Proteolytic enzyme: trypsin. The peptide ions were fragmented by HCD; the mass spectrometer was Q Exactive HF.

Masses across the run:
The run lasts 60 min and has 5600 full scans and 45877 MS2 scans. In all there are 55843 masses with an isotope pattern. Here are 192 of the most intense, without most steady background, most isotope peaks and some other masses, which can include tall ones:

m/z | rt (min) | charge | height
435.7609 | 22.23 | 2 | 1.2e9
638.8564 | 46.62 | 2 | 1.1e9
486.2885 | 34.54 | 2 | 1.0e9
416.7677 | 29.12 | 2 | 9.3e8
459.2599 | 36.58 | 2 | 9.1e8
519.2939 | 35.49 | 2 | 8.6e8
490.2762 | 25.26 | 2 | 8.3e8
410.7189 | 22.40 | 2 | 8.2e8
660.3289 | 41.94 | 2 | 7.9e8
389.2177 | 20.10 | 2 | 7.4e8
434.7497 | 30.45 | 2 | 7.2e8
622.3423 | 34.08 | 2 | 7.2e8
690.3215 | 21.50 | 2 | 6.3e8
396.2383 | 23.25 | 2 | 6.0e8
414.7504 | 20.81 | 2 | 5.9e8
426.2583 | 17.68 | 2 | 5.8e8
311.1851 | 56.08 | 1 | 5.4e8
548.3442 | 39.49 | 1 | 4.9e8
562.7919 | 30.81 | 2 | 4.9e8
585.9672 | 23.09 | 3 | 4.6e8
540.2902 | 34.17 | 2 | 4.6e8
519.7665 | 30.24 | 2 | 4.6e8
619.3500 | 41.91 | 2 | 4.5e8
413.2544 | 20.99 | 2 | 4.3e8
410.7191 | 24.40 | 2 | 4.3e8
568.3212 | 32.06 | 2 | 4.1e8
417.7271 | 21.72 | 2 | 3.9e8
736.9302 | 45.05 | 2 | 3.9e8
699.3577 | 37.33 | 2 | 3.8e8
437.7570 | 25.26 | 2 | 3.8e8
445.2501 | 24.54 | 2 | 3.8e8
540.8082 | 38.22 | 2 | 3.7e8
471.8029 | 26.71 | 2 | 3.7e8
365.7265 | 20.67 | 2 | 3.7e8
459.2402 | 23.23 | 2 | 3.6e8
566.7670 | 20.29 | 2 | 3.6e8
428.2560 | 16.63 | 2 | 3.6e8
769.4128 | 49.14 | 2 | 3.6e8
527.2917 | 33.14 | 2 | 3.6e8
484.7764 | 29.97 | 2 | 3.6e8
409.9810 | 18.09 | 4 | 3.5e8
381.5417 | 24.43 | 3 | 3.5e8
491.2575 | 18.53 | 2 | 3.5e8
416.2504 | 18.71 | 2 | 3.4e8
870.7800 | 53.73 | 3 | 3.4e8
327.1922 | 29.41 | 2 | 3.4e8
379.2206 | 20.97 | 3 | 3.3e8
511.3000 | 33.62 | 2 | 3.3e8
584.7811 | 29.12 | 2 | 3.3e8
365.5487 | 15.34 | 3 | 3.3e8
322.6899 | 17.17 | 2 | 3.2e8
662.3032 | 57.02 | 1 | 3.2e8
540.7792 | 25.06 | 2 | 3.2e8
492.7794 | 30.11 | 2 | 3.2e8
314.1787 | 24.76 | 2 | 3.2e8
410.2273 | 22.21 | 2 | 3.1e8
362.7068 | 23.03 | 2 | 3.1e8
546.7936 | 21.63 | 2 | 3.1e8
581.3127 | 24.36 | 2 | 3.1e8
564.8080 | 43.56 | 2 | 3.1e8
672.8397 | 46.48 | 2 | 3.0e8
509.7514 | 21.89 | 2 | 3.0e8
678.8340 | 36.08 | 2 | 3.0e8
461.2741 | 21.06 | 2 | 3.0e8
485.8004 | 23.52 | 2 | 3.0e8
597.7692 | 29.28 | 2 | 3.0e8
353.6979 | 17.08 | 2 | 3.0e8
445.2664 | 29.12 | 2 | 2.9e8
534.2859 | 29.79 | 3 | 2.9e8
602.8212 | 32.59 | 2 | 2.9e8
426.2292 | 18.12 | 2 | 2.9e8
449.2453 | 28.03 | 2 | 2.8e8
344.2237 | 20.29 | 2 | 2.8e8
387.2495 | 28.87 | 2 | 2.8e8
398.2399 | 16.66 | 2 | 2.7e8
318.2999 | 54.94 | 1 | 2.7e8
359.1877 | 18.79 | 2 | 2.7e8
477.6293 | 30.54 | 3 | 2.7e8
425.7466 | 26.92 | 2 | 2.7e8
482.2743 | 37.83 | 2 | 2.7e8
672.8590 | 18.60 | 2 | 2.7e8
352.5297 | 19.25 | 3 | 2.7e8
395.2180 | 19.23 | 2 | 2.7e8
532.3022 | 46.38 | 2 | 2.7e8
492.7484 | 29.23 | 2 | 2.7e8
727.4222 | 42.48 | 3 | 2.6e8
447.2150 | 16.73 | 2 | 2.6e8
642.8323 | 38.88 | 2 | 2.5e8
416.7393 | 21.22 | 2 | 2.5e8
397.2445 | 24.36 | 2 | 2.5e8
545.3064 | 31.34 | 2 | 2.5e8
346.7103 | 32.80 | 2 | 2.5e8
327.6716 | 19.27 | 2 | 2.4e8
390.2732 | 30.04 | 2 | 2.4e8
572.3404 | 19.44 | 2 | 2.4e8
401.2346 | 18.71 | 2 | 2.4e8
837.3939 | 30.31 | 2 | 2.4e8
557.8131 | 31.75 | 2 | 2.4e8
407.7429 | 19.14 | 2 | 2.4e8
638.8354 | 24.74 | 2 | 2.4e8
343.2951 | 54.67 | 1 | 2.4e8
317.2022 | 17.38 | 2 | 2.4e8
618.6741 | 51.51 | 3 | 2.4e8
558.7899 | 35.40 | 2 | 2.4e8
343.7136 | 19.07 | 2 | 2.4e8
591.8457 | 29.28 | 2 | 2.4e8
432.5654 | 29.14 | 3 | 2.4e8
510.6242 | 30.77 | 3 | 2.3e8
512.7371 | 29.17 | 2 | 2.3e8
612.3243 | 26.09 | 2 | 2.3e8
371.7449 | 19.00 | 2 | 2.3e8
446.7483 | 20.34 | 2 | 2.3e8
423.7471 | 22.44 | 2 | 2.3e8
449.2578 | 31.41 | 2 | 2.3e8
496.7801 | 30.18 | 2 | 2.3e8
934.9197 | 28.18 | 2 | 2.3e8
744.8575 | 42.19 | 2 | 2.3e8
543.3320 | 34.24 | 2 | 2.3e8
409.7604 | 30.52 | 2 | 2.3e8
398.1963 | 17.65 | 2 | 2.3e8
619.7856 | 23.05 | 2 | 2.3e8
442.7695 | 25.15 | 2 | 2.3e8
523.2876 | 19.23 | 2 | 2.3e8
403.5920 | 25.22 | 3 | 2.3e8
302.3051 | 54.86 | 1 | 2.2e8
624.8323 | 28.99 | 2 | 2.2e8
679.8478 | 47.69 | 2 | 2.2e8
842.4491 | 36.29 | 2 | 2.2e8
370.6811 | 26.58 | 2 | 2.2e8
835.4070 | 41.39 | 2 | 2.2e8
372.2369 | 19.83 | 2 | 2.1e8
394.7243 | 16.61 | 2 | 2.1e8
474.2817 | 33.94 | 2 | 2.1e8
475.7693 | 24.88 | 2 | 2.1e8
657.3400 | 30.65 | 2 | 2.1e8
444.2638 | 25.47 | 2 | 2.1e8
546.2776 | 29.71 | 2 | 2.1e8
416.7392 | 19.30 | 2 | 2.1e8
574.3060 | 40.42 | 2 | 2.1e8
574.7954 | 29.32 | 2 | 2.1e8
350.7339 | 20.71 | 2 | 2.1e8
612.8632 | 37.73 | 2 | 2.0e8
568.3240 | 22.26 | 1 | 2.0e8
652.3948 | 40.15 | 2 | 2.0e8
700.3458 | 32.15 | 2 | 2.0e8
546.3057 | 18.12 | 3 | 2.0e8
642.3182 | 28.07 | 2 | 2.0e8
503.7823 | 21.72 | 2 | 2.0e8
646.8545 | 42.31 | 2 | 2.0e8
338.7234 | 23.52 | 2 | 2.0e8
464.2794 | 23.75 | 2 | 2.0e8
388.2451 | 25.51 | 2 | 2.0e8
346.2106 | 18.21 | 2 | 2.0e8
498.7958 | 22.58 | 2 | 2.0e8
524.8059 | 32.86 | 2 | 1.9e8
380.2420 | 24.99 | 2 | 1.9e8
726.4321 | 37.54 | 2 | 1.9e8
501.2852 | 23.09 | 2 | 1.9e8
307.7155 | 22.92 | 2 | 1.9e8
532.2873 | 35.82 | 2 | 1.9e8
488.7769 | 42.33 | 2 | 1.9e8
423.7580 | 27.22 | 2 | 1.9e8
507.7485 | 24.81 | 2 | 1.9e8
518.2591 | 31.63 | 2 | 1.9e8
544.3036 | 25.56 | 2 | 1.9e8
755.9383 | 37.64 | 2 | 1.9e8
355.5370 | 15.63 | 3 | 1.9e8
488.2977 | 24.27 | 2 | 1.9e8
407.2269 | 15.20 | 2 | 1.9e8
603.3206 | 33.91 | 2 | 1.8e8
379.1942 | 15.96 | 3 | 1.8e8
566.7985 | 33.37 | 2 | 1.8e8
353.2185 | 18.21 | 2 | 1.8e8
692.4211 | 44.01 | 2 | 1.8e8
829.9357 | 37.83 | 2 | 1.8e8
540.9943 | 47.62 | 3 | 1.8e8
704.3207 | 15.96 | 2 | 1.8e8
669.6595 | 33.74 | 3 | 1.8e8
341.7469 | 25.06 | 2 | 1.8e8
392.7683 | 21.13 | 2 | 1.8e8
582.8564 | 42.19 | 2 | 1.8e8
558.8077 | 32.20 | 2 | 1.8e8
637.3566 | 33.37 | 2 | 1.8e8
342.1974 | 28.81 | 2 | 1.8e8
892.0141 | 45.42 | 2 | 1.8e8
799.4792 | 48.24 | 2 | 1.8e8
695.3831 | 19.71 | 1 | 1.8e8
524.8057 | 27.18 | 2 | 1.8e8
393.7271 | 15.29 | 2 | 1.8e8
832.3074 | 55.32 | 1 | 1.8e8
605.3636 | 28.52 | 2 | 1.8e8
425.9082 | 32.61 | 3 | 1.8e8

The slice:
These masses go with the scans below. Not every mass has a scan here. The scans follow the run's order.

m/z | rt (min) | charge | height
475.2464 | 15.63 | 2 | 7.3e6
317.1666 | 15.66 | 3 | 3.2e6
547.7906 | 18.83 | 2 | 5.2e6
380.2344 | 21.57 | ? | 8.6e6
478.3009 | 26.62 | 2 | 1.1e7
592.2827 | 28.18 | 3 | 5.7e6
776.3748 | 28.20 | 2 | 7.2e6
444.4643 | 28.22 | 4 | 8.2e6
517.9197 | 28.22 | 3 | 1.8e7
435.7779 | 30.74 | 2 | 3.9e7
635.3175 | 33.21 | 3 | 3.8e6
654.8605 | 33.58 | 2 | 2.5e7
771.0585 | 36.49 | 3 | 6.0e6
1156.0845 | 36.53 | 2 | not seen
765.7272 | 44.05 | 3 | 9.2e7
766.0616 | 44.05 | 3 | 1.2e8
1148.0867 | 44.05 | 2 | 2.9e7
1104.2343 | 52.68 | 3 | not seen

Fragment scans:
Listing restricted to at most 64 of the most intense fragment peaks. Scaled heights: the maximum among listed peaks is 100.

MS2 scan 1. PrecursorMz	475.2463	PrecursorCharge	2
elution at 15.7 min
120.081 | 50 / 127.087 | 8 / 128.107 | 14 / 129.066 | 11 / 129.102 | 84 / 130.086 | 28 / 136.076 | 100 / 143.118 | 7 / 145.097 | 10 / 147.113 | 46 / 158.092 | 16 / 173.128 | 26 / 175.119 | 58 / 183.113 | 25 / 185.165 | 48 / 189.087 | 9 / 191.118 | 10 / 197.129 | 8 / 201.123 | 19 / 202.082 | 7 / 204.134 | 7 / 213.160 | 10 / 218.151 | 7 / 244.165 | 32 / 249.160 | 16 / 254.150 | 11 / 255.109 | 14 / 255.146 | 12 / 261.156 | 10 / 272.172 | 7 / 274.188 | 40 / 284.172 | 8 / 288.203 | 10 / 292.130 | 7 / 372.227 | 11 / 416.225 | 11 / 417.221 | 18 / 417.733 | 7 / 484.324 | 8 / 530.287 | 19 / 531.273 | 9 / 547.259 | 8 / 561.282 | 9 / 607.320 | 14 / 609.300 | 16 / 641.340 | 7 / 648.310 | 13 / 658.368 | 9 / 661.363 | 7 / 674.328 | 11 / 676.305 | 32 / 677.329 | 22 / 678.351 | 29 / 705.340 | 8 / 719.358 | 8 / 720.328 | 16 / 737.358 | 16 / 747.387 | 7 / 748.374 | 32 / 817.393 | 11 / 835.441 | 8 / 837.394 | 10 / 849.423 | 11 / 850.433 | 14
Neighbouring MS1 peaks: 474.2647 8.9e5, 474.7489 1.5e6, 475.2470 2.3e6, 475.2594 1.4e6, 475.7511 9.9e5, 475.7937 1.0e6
Annotated peaks:
175.119 y1 +R
274.188 y2 +V
607.320 y5 +GFE
678.351 y6 +A
417.733 y7^2 +R
547.259 b5
676.305 b6 +E
158.092 y1-NH3
255.109 b2-NH3
648.310 a6
120.081 immonium F
Likeliest peptide: DRAGFEVR - confident, 99%

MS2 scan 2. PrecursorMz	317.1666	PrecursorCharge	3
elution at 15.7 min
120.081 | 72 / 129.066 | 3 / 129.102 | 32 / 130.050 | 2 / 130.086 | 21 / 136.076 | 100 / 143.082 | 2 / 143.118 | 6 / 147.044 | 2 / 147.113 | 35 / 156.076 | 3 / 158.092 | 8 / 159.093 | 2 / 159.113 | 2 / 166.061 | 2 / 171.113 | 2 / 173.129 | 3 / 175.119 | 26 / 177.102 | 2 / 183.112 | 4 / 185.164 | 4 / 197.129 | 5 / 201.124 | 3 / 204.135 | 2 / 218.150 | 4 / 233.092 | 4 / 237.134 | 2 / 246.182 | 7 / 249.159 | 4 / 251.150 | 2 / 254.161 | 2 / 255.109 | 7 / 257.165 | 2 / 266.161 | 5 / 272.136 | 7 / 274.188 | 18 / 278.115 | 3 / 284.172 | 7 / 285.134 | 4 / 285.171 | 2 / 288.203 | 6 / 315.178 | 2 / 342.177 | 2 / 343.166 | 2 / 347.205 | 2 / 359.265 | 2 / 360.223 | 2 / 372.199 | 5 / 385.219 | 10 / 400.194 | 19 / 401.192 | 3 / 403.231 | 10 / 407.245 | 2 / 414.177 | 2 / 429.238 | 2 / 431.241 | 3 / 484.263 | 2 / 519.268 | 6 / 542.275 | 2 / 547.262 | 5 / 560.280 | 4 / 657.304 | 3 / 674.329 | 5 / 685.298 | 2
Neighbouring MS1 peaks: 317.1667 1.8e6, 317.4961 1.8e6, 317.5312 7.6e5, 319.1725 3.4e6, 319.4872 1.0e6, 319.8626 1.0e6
Same neutral mass as scan 1, at another charge and at about the same time. Recurring here: that scan's b5, y1 and y2.
Annotated peaks:
175.119 y1 +R
274.188 y2 +V
403.231 y3 +E
272.136 b2 +DR
400.194 b4 +AG
547.262 b5 +F
158.092 y1-NH3
385.219 y3-H2O
255.109 b2-NH3
315.178 a3
372.199 a4
519.268 a5
120.081 immonium F
Likeliest peptide: DRAGFEVR - confident, 99%

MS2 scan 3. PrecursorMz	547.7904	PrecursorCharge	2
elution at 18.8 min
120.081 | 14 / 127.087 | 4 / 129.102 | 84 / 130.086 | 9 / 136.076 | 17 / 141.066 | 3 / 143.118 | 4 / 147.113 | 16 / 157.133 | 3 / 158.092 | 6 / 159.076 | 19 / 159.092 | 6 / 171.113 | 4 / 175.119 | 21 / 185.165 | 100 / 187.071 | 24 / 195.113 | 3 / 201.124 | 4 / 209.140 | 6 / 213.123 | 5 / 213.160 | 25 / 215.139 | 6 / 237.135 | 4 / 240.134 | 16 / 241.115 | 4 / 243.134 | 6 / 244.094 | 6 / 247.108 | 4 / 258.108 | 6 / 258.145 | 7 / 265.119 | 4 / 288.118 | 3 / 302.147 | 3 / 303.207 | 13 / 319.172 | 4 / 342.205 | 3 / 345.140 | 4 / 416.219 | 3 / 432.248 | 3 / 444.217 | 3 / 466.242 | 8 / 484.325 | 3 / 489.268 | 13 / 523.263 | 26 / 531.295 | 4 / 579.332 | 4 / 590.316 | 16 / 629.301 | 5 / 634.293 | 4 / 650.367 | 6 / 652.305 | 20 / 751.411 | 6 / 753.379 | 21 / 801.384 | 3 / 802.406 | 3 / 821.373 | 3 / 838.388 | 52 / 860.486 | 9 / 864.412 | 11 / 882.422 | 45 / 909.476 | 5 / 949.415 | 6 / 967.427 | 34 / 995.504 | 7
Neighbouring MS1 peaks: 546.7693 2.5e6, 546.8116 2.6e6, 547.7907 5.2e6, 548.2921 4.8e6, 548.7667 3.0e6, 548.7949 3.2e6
Annotated peaks:
147.113 y1 +K
303.207 y3 +GV
432.248 y4 +E
489.268 y5 +G
590.316 y6 +T
753.379 y7 +Y
882.422 y8 +E
995.504 y9 +I
213.160 b2 +VI
342.205 b3 +E
129.102 y1-H2O
130.086 y1-NH3
864.412 y8-H2O
185.165 a2
244.094 internal GEG
288.118 internal TGE
345.140 internal TGEG
136.076 immonium Y
Likeliest peptide: VIEYTGEGVK - confident, 99%

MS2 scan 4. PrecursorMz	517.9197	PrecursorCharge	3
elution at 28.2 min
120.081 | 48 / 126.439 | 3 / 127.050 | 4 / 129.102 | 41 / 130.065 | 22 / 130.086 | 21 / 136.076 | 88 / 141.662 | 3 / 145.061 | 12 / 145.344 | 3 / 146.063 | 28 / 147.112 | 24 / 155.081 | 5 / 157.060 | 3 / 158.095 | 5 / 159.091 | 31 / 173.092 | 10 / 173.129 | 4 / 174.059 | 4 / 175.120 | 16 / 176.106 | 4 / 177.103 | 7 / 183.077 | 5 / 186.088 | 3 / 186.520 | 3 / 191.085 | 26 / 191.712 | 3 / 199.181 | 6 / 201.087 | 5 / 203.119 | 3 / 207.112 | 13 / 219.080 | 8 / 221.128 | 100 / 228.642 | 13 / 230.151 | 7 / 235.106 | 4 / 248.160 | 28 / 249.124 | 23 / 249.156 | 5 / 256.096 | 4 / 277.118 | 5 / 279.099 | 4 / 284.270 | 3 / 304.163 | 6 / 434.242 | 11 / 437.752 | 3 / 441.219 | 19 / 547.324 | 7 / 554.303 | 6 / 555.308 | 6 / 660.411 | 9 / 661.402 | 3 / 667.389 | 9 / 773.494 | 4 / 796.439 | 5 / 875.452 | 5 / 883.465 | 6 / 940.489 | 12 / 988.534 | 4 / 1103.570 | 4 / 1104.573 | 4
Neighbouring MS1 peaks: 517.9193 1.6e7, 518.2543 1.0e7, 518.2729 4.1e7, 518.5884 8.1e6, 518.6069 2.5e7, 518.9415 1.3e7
Annotated peaks:
175.120 y1 +R
304.163 y2 +E
441.219 y3 +H
554.303 y4 +I
667.389 y5 +L
796.439 y6 +E
883.465 y7 +S
940.489 y8 +G
249.124 b2 +TF
158.095 y1-NH3
221.128 a2
127.050 internal GS-H2O
145.061 internal GS
173.092 internal EA-CO
183.077 internal EA-H2O
201.087 internal EA
207.112 internal AY-CO
235.106 internal AY
277.118 internal FE
120.081 immonium F
136.076 immonium Y
Likeliest peptide: TFEAYGSELIHER - confident, 99%

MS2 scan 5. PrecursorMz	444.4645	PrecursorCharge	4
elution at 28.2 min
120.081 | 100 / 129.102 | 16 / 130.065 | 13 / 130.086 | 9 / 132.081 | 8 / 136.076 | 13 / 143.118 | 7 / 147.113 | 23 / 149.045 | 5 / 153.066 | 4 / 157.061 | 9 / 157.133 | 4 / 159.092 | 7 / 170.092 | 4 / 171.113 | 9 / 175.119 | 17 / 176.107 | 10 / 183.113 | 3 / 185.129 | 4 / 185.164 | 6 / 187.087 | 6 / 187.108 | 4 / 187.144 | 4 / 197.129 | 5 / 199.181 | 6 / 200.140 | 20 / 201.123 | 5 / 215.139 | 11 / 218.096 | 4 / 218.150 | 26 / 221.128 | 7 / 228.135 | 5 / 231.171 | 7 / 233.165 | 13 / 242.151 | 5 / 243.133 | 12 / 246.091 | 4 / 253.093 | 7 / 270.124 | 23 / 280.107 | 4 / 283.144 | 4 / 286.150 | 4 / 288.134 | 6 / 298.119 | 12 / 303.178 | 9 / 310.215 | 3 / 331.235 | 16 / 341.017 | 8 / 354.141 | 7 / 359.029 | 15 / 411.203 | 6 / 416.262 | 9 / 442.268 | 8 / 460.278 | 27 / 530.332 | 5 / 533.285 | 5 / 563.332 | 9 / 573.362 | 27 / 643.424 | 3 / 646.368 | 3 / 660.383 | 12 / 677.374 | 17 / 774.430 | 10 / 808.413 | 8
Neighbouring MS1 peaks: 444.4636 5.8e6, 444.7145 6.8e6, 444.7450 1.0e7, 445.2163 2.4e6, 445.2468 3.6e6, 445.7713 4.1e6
Annotated peaks:
175.119 y1 +R
303.178 y2 +Q
416.262 y3 +L
563.332 y4 +F
677.374 y5 +N
808.413 y6 +M
286.150 y2-NH3
233.165 a2
354.141 internal TDH
120.081 immonium F
Likeliest peptide: LFTDHTDHMNFLQR - fairly confident, 90%

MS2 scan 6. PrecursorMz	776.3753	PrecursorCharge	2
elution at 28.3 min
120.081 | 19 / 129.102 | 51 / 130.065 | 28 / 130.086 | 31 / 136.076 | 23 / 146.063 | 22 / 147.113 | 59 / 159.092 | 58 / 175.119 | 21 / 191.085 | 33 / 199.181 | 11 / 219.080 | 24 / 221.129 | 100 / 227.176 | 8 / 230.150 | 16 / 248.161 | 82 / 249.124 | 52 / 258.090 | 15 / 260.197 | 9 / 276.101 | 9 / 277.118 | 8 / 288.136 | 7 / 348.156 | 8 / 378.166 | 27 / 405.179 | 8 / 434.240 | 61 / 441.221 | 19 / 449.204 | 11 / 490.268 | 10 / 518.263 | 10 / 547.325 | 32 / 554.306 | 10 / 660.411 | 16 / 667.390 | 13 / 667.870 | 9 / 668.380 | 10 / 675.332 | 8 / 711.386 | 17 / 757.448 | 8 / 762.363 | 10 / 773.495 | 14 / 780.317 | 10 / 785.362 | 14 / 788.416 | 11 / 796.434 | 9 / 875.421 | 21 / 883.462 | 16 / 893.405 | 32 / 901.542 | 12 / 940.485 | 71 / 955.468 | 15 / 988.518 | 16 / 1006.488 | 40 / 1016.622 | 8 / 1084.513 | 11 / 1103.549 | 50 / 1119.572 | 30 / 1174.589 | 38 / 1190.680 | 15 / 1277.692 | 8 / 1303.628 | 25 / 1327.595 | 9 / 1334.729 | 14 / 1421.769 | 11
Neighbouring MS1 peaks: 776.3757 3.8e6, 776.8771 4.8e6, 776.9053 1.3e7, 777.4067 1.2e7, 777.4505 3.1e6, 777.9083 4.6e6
The same neutral mass as scan 4, in a different charge state and at about the same time. Recurring here: scan 4's b2, y1, y3, y4, y5, y6, y7 and y8.
Annotated peaks:
175.119 y1 +R
441.221 y3 +HE
554.306 y4 +I
667.390 y5 +L
796.434 y6 +E
883.462 y7 +S
940.485 y8 +G
1103.549 y9 +Y
1174.589 y10 +A
1303.628 y11 +E
249.124 b2 +TF
378.166 b3 +E
449.204 b4 +A
221.129 a2
348.156 internal FEA
120.081 immonium F
136.076 immonium Y
Likeliest peptide: TFEAYGSELIHER - confident, 99%
Likely co-fragmented peptide: MSGSSSDKLIIWTK, charge 2, m/z 776.91; its peaks: y1 147.113, b2 219.080, y2 248.161, b3 276.101, y3 434.240, y4 547.325, y5 660.411, y6 773.495, b8 780.317, b9 893.405, b10 1006.488, y8 1016.622, b11 1119.572, y10 1190.680, y12 1334.729, y13 1421.769

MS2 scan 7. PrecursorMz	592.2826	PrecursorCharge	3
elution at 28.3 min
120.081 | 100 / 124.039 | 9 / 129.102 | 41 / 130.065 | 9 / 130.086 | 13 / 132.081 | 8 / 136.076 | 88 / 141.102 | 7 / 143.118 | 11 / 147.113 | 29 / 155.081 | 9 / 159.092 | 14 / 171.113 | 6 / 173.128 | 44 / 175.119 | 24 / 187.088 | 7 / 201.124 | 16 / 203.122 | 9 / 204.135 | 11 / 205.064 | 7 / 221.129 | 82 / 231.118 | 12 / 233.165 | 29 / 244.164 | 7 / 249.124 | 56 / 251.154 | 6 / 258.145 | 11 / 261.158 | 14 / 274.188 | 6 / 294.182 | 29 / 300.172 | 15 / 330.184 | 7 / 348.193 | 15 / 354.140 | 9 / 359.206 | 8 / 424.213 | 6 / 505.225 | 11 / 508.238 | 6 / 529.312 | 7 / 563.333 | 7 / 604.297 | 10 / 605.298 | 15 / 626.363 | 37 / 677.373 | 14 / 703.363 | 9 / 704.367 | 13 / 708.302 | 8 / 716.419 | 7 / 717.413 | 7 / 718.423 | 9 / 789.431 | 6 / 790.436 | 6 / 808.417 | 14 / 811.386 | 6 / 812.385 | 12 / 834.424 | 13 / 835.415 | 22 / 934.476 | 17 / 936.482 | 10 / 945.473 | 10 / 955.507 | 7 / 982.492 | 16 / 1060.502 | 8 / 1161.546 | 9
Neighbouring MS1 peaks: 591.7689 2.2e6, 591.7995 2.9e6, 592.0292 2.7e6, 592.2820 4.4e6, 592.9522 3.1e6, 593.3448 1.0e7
The same neutral mass as scan 5, at another charge and at about the same time. Recurring here: scan 5's y1, y4, y5 and y6.
Annotated peaks:
175.119 y1 +R
563.333 y4 +FLQ
677.373 y5 +N
808.417 y6 +M
945.473 y7 +H
1060.502 y8 +D
1161.546 y9 +T
261.158 b2 +LF
233.165 a2
354.140 internal TDH
120.081 immonium F
Likeliest peptide: LFTDHTDHMNFLQR - confident, 99%
Likely co-fragmented peptide: TFVMVVGEDGK, charge 2, m/z 591.30; its peaks: y1 147.113, y2 204.135, b2 249.124, b3 348.193, y5 505.225, y6 604.297, y7 703.363

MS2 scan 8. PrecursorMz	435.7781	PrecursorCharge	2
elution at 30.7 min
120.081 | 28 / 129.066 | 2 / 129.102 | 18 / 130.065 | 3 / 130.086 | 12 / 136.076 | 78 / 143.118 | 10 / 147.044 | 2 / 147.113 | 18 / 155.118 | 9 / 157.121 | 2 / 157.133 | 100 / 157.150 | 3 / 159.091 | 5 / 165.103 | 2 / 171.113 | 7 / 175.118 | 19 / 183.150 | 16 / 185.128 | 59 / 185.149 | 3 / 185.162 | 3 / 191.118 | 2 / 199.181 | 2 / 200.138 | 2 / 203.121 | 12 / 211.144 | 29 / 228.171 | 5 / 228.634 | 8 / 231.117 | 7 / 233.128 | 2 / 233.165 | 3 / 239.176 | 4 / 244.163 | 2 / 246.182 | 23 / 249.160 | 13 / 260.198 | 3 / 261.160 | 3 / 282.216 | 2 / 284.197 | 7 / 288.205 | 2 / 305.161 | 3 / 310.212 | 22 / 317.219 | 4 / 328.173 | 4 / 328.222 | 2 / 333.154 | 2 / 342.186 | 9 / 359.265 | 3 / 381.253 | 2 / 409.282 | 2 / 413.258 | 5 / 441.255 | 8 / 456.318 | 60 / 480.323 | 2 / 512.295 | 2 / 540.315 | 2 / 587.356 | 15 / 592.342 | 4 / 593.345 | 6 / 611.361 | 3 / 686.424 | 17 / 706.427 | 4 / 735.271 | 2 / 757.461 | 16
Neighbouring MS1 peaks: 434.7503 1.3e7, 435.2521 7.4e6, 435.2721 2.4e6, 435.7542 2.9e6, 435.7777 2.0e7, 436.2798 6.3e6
Annotated peaks:
147.113 y1 +K
246.182 y2 +V
359.265 y3 +L
456.318 y4 +P
587.356 y5 +M
686.424 y6 +V
757.461 y7 +A
185.128 b2 +LA
284.197 b3 +V
512.295 b5 +MP
129.102 y1-H2O
130.086 y1-NH3
228.171 y2-H2O
706.427 b7-H2O
157.133 a2
143.118 internal AV-CO
171.113 internal AV
183.150 internal PL-CO
203.121 internal VM-CO
211.144 internal PL
231.117 internal VM
310.212 internal PLV
342.186 internal MPL
441.255 internal VMPL
Likeliest peptide: LAVMPLVK - confident, 99%

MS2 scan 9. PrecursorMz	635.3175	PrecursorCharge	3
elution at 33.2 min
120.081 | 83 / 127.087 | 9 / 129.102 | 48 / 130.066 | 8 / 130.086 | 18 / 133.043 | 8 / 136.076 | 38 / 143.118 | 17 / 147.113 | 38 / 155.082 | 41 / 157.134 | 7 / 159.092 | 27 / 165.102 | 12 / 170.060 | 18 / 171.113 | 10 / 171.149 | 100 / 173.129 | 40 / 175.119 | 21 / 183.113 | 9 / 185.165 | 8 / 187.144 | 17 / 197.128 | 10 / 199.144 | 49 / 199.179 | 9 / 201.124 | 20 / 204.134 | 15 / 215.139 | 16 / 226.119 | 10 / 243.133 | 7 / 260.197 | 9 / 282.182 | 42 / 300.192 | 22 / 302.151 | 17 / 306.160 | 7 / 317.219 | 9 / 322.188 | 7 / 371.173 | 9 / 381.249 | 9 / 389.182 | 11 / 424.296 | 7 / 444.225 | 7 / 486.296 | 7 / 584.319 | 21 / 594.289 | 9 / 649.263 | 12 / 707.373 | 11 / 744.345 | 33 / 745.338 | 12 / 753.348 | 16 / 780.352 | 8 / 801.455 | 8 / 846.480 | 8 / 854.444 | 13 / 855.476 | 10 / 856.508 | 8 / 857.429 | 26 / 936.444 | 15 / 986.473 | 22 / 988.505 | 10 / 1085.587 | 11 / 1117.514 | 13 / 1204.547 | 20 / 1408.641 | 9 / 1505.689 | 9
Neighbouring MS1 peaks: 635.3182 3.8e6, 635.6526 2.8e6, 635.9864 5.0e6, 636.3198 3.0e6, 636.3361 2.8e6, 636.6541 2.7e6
Annotated peaks:
147.113 y1 +K
584.319 y6
744.345 y7 +C[Carbamidomethyl]
857.429 y8 +L
986.473 y9 +E
1117.514 y10 +M
1204.547 y11 +S
1408.641 y13 +GF
1505.689 y14 +P
753.348 y14^2
199.144 b2 +VV
300.192 b3 +T
129.102 y1-H2O
130.086 y1-NH3
282.182 b3-H2O
381.249 b4-H2O
171.149 a2
127.087 internal PG-CO
155.082 internal PG
173.129 internal VT-CO
183.113 internal VT-H2O
197.128 internal VP
201.124 internal VT
215.139 internal EL-CO
243.133 internal EL
302.151 internal PGF
389.182 internal PGFS
649.263 internal PGFSME
120.081 immonium F
133.043 immonium C(cam)
Likeliest peptide: VVTVPGFSMELC[Carbamidomethyl]GGSHVK - confident, 99%

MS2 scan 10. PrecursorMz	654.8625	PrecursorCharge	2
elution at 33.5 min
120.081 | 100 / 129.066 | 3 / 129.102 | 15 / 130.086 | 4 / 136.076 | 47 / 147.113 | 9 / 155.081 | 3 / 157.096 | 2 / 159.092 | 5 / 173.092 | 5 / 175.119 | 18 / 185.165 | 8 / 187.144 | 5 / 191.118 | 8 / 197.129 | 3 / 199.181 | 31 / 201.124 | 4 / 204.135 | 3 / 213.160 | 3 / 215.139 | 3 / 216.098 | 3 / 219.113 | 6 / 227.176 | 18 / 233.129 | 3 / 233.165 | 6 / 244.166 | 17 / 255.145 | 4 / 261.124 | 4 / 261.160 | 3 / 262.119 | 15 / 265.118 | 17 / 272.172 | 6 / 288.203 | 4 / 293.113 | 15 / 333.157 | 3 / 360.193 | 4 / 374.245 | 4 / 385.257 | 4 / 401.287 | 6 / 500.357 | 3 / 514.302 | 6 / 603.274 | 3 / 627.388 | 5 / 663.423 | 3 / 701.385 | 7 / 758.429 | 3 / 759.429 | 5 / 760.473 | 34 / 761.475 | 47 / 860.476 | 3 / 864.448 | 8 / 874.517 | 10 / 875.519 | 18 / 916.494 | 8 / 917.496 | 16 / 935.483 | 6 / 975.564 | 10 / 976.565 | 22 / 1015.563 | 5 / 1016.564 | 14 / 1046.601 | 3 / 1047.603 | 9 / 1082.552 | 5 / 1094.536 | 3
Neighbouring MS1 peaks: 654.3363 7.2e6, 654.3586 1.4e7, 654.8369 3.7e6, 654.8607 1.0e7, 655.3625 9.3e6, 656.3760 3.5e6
Annotated peaks:
175.119 y1 +R
288.203 y2 +I
401.287 y3 +I
500.357 y4 +V
663.423 y5 +Y
760.473 y6 +P
874.517 y7 +N
975.564 y8 +T
1046.601 y9 +A
262.119 b3 +GGF
333.157 b4 +A
360.193 internal PYV
120.081 immonium F
136.076 immonium Y
761.475 y6 M+1
875.519 y7 M+1
976.565 y8 M+1
1047.603 y9 M+1
Likeliest peptide: GGFATNPYVIIR picked at isotope +1 - confident, 99%

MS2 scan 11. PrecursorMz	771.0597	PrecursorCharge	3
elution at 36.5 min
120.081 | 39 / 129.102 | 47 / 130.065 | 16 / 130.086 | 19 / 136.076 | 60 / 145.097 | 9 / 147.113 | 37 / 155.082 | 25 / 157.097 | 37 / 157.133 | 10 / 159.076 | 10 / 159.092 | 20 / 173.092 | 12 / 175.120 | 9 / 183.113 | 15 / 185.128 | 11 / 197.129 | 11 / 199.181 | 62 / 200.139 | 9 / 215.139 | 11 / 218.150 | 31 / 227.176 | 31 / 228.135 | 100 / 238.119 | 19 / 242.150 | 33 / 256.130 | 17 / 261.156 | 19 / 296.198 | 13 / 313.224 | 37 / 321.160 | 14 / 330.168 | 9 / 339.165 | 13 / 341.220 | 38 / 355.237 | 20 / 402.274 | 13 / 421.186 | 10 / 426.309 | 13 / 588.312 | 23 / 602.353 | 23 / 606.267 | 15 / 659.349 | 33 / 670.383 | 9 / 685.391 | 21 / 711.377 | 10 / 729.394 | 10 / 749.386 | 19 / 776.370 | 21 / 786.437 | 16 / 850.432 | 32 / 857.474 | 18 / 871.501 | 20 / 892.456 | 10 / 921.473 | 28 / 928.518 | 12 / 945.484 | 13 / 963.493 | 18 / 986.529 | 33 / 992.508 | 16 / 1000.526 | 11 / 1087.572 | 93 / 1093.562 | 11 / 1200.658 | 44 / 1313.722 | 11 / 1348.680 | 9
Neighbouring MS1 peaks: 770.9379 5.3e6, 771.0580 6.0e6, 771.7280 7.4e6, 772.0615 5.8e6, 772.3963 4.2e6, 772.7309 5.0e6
Annotated peaks:
147.113 y1 +K
218.150 y2 +A
402.274 y4 +AI
602.353 y6 +AE
749.386 y7 +M[Oxidation]
850.432 y8 +T
921.473 y9 +A
992.508 y10 +A
1093.562 y11 +T
1348.680 y14 +PGT
227.176 b2 +LL
729.394 b7
892.456 b8 +Y
963.493 b9 +A
129.102 y1-H2O
130.086 y1-NH3
200.139 y2-H2O
313.224 y3-H2O
685.391 y7-CH4SO
786.437 y8-CH4SO
857.474 y9-CH4SO
711.377 b7-H2O
945.484 b9-H2O
199.181 a2
238.119 internal PGT-H2O
256.130 internal PGT
421.186 internal AWY
136.076 immonium Y
159.092 immonium W
Likeliest peptide: LLGTSAWYAPGTTAATM[Oxidation]AEAIAK - confident, 99%
Likely co-fragmented peptide: VGALLTDVLANNVNK, charge 2, m/z 770.94; its peaks: b2 157.097, b3 228.135, y2 261.156, b4 341.220, y5 588.312, y6 659.349, b7 670.383, y8 871.501, y9 986.529, y10 1087.572, y11 1200.658

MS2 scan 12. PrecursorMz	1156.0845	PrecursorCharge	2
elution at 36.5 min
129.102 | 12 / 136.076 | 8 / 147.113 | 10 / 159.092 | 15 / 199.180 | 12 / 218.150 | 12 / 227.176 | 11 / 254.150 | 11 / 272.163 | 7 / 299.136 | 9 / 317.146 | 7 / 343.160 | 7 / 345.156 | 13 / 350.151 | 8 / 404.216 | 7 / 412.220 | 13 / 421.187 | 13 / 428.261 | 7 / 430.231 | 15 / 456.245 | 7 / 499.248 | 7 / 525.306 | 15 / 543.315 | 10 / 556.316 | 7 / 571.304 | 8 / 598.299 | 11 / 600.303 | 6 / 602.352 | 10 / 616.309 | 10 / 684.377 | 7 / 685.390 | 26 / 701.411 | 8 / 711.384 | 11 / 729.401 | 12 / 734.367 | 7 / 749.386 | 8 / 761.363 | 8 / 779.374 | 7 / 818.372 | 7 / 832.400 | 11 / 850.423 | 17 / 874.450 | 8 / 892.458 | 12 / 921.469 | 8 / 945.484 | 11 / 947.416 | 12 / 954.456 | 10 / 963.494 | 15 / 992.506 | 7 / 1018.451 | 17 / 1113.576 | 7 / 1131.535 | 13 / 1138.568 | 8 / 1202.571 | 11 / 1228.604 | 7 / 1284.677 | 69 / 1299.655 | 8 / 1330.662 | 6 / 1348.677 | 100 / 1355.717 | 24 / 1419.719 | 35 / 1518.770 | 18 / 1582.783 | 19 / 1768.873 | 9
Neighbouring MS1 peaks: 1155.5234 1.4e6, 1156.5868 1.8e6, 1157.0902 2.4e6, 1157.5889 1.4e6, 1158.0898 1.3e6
The same neutral mass as scan 11, in a different charge state and at about the same time. Recurring here: that scan's b9, y1, y2, y6, y7, y9, y10 and y14.
Annotated peaks:
147.113 y1 +K
218.150 y2 +A
602.352 y6
749.386 y7 +M[Oxidation]
921.469 y9 +AT
992.506 y10 +A
1348.677 y14
1419.719 y15 +A
1582.783 y16 +Y
1768.873 y17 +W
227.176 b2 +LL
543.315 b6
729.401 b7 +W
892.458 b8 +Y
963.494 b9 +A
129.102 y1-H2O
685.390 y7-CH4SO
1284.677 y14-CH4SO
1330.662 y14-H2O
1355.717 y15-CH4SO
525.306 b6-H2O
711.384 b7-H2O
874.450 b8-H2O
945.484 b9-H2O
199.180 a2
254.150 internal LGT-H2O
272.163 internal LGT
317.146 internal GTSA
345.156 internal SAW
350.151 internal WY
421.187 internal AWY
499.248 internal PGTTAA
136.076 immonium Y
159.092 immonium W
Likeliest peptide: LLGTSAWYAPGTTAATM[Oxidation]AEAIAK - confident, 99%

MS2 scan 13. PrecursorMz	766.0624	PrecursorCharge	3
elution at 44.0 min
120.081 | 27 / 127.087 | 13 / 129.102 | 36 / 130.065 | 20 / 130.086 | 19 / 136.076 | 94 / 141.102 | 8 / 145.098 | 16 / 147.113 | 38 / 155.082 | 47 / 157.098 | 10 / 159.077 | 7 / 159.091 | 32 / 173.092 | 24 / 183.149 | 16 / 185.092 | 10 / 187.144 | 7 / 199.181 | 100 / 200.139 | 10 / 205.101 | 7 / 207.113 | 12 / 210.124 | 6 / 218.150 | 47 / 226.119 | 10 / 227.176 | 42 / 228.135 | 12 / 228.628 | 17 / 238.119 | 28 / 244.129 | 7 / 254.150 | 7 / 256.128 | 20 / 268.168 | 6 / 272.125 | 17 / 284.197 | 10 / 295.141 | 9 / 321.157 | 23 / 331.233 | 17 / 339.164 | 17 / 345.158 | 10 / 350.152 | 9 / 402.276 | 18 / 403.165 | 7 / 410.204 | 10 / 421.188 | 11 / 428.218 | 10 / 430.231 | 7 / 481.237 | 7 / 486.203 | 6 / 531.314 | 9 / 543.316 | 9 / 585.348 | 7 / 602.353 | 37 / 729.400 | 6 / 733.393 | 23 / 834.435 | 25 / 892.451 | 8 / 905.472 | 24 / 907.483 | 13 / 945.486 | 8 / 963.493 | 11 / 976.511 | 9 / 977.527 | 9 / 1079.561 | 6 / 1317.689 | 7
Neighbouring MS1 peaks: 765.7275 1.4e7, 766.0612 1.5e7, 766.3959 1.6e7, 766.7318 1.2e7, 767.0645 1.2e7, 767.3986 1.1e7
Annotated peaks:
147.113 y1 +K
218.150 y2 +A
331.233 y3 +I
402.276 y4 +A
531.314 y5 +E
602.353 y6 +A
733.393 y7 +M
834.435 y8 +T
905.472 y9 +A
976.511 y10 +A
227.176 b2 +LL
284.197 b3 +G
543.316 b6 +TSA
729.400 b7 +W
892.451 b8 +Y
963.493 b9 +A
129.102 y1-H2O
130.086 y1-NH3
200.139 y2-H2O
945.486 b9-H2O
199.181 a2
127.087 internal PG-CO
145.098 internal TA-CO
155.082 internal PG
159.077 internal GT
173.092 internal TA
226.119 internal APG
238.119 internal PGT-H2O
244.129 internal TAA
256.128 internal PGT
272.125 internal AEA
345.158 internal SAW
350.152 internal WY
403.165 internal MAEA
421.188 internal AWY
136.076 immonium Y
159.091 immonium W
Likeliest peptide: LLGTSAWYAPGTTAATMAEAIAK picked at isotope +1 - confident, 99%

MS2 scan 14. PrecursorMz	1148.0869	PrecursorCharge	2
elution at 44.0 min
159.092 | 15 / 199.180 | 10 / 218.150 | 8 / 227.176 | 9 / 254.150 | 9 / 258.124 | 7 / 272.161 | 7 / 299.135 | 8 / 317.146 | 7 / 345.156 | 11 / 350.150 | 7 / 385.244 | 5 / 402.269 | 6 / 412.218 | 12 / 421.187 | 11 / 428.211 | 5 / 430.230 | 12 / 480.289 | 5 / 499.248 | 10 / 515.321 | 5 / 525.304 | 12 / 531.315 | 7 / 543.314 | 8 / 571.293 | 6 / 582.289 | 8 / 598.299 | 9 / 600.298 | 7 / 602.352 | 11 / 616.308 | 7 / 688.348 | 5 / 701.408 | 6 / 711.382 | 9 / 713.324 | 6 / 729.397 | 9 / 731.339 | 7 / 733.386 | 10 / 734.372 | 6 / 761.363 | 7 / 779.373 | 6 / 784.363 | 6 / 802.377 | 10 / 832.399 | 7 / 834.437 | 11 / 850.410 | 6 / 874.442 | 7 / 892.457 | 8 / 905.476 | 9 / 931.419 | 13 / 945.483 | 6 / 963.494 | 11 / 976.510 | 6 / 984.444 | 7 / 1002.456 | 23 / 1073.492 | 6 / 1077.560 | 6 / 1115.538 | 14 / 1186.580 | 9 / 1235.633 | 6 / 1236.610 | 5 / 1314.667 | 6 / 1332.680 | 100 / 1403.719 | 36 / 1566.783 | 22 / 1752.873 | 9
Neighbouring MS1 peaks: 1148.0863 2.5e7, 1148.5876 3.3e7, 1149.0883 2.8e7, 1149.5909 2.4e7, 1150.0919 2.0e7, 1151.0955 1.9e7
Relative to scan 12, the neutral mass is about 16.00 Da lighter. The peaks in common include scan 12's b2, b6, b7, b8, b9, y2 and y6. Shifted by that mass: scan 12's y7 to 733.386, y9 to 905.476, y10 to 976.510, y14 to 1332.680, y15 to 1403.719.
Annotated peaks:
218.150 y2 +AK
402.269 y4 +AI
531.315 y5 +E
602.352 y6 +A
733.386 y7 +M
834.437 y8 +T
905.476 y9 +A
976.510 y10 +A
1077.560 y11 +T
1235.633 y13 +GT
1332.680 y14 +P
1403.719 y15 +A
1566.783 y16 +Y
1752.873 y17 +W
227.176 b2 +LL
385.244 b4 +GT
543.314 b6 +SA
729.397 b7 +W
892.457 b8 +Y
963.494 b9 +A
1314.667 y14-H2O
525.304 b6-H2O
711.382 b7-H2O
874.442 b8-H2O
945.483 b9-H2O
199.180 a2
515.321 a6
254.150 internal LGT-H2O
258.124 internal AW
272.161 internal LGT
317.146 internal GTSA
345.156 internal SAW
350.150 internal WY
421.187 internal AWY
428.211 internal PGTTA
499.248 internal PGTTAA
159.092 immonium W
Likeliest peptide: LLGTSAWYAPGTTAATMAEAIAK - confident, 99%

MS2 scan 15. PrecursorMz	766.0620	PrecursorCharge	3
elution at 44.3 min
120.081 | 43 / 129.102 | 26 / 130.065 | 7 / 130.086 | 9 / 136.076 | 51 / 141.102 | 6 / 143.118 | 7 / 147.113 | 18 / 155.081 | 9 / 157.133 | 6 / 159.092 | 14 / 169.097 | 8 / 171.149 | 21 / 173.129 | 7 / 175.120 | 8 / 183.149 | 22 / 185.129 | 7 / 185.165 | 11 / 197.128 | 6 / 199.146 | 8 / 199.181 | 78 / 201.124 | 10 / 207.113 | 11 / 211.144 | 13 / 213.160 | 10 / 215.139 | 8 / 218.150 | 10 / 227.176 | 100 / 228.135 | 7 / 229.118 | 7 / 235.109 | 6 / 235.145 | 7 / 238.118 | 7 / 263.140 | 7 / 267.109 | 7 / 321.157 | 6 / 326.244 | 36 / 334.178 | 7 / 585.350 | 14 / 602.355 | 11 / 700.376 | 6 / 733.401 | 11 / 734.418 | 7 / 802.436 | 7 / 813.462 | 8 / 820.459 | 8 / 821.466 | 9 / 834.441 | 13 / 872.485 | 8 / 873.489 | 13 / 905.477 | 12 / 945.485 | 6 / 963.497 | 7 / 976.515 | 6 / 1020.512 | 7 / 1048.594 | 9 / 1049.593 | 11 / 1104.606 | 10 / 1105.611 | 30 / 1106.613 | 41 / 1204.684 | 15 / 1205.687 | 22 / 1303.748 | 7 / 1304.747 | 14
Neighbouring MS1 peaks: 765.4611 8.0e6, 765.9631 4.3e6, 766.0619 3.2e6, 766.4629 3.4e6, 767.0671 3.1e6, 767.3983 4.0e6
Annotated peaks:
147.113 y1 +K
218.150 y2 +A
602.355 y6
834.441 y8 +TM
905.477 y9 +A
976.515 y10 +A
227.176 b2 +LL
963.497 b9
129.102 y1-H2O
130.086 y1-NH3
201.124 y2-NH3
945.485 b9-H2O
199.181 a2
136.076 immonium Y
159.092 immonium W
Likeliest peptide: LLGTSAWYAPGTTAATMAEAIAK picked at isotope +1 - fairly confident, 90%

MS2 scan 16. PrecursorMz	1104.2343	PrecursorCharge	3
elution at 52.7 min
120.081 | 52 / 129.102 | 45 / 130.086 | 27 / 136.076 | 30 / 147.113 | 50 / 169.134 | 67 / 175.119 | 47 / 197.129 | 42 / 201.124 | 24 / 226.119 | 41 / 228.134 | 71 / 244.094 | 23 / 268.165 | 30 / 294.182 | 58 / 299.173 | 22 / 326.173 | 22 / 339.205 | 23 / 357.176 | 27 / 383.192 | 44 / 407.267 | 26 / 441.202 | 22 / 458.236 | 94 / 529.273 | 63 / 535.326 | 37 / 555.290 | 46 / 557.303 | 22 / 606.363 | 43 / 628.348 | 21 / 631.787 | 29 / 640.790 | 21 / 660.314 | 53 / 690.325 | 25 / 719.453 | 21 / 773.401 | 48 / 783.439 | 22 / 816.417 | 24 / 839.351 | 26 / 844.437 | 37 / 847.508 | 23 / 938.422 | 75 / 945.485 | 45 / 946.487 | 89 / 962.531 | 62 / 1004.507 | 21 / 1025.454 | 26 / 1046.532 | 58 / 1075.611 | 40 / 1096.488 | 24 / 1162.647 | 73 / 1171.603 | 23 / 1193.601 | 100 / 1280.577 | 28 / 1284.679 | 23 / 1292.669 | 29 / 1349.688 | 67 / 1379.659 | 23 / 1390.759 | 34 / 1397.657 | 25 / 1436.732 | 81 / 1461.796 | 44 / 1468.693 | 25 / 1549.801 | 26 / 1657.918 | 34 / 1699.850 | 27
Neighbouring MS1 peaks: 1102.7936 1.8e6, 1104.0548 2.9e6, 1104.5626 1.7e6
Annotated peaks:
175.119 y1 +R
458.236 y4 +PGE
529.273 y5 +A
660.314 y6 +M
773.401 y7 +I
844.437 y8 +A
945.485 y9 +T
1046.532 y10 +T
1193.601 y11 +F
1292.669 y12 +V
1349.688 y13 +G
1436.732 y14 +S
1549.801 y15 +L
946.487 b8
1171.603 b10 +PQ
1284.679 b11 +L
226.119 internal APG
339.205 internal PQL
441.202 internal PDDI
628.348 internal PQLFAA
120.081 immonium F
136.076 immonium Y
Likeliest peptide: KPDDILTYPQLFAAGMLSGVFTTAIMAPGER - confident, 99%

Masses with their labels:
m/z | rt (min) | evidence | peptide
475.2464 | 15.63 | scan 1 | DRAGFEVR
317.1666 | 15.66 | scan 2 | DRAGFEVR
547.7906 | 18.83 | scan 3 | VIEYTGEGVK
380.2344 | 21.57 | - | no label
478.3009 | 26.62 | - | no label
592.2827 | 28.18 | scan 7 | LFTDHTDHMNFLQR
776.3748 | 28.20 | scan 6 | TFEAYGSELIHER
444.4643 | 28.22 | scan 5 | LFTDHTDHMNFLQR
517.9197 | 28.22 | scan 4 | TFEAYGSELIHER
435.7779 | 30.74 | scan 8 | LAVMPLVK
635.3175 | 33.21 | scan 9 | VVTVPGFSMELC[Carbamidomethyl]GGSHVK
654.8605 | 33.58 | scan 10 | GGFATNPYVIIR picked at isotope +1
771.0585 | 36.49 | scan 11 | LLGTSAWYAPGTTAATM[Oxidation]AEAIAK
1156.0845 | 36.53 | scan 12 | LLGTSAWYAPGTTAATM[Oxidation]AEAIAK
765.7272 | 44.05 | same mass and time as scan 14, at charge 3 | LLGTSAWYAPGTTAATMAEAIAK
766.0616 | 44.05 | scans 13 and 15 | LLGTSAWYAPGTTAATMAEAIAK picked at isotope +1
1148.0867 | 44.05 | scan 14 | LLGTSAWYAPGTTAATMAEAIAK
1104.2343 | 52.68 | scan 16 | KPDDILTYPQLFAAGMLSGVFTTAIMAPGER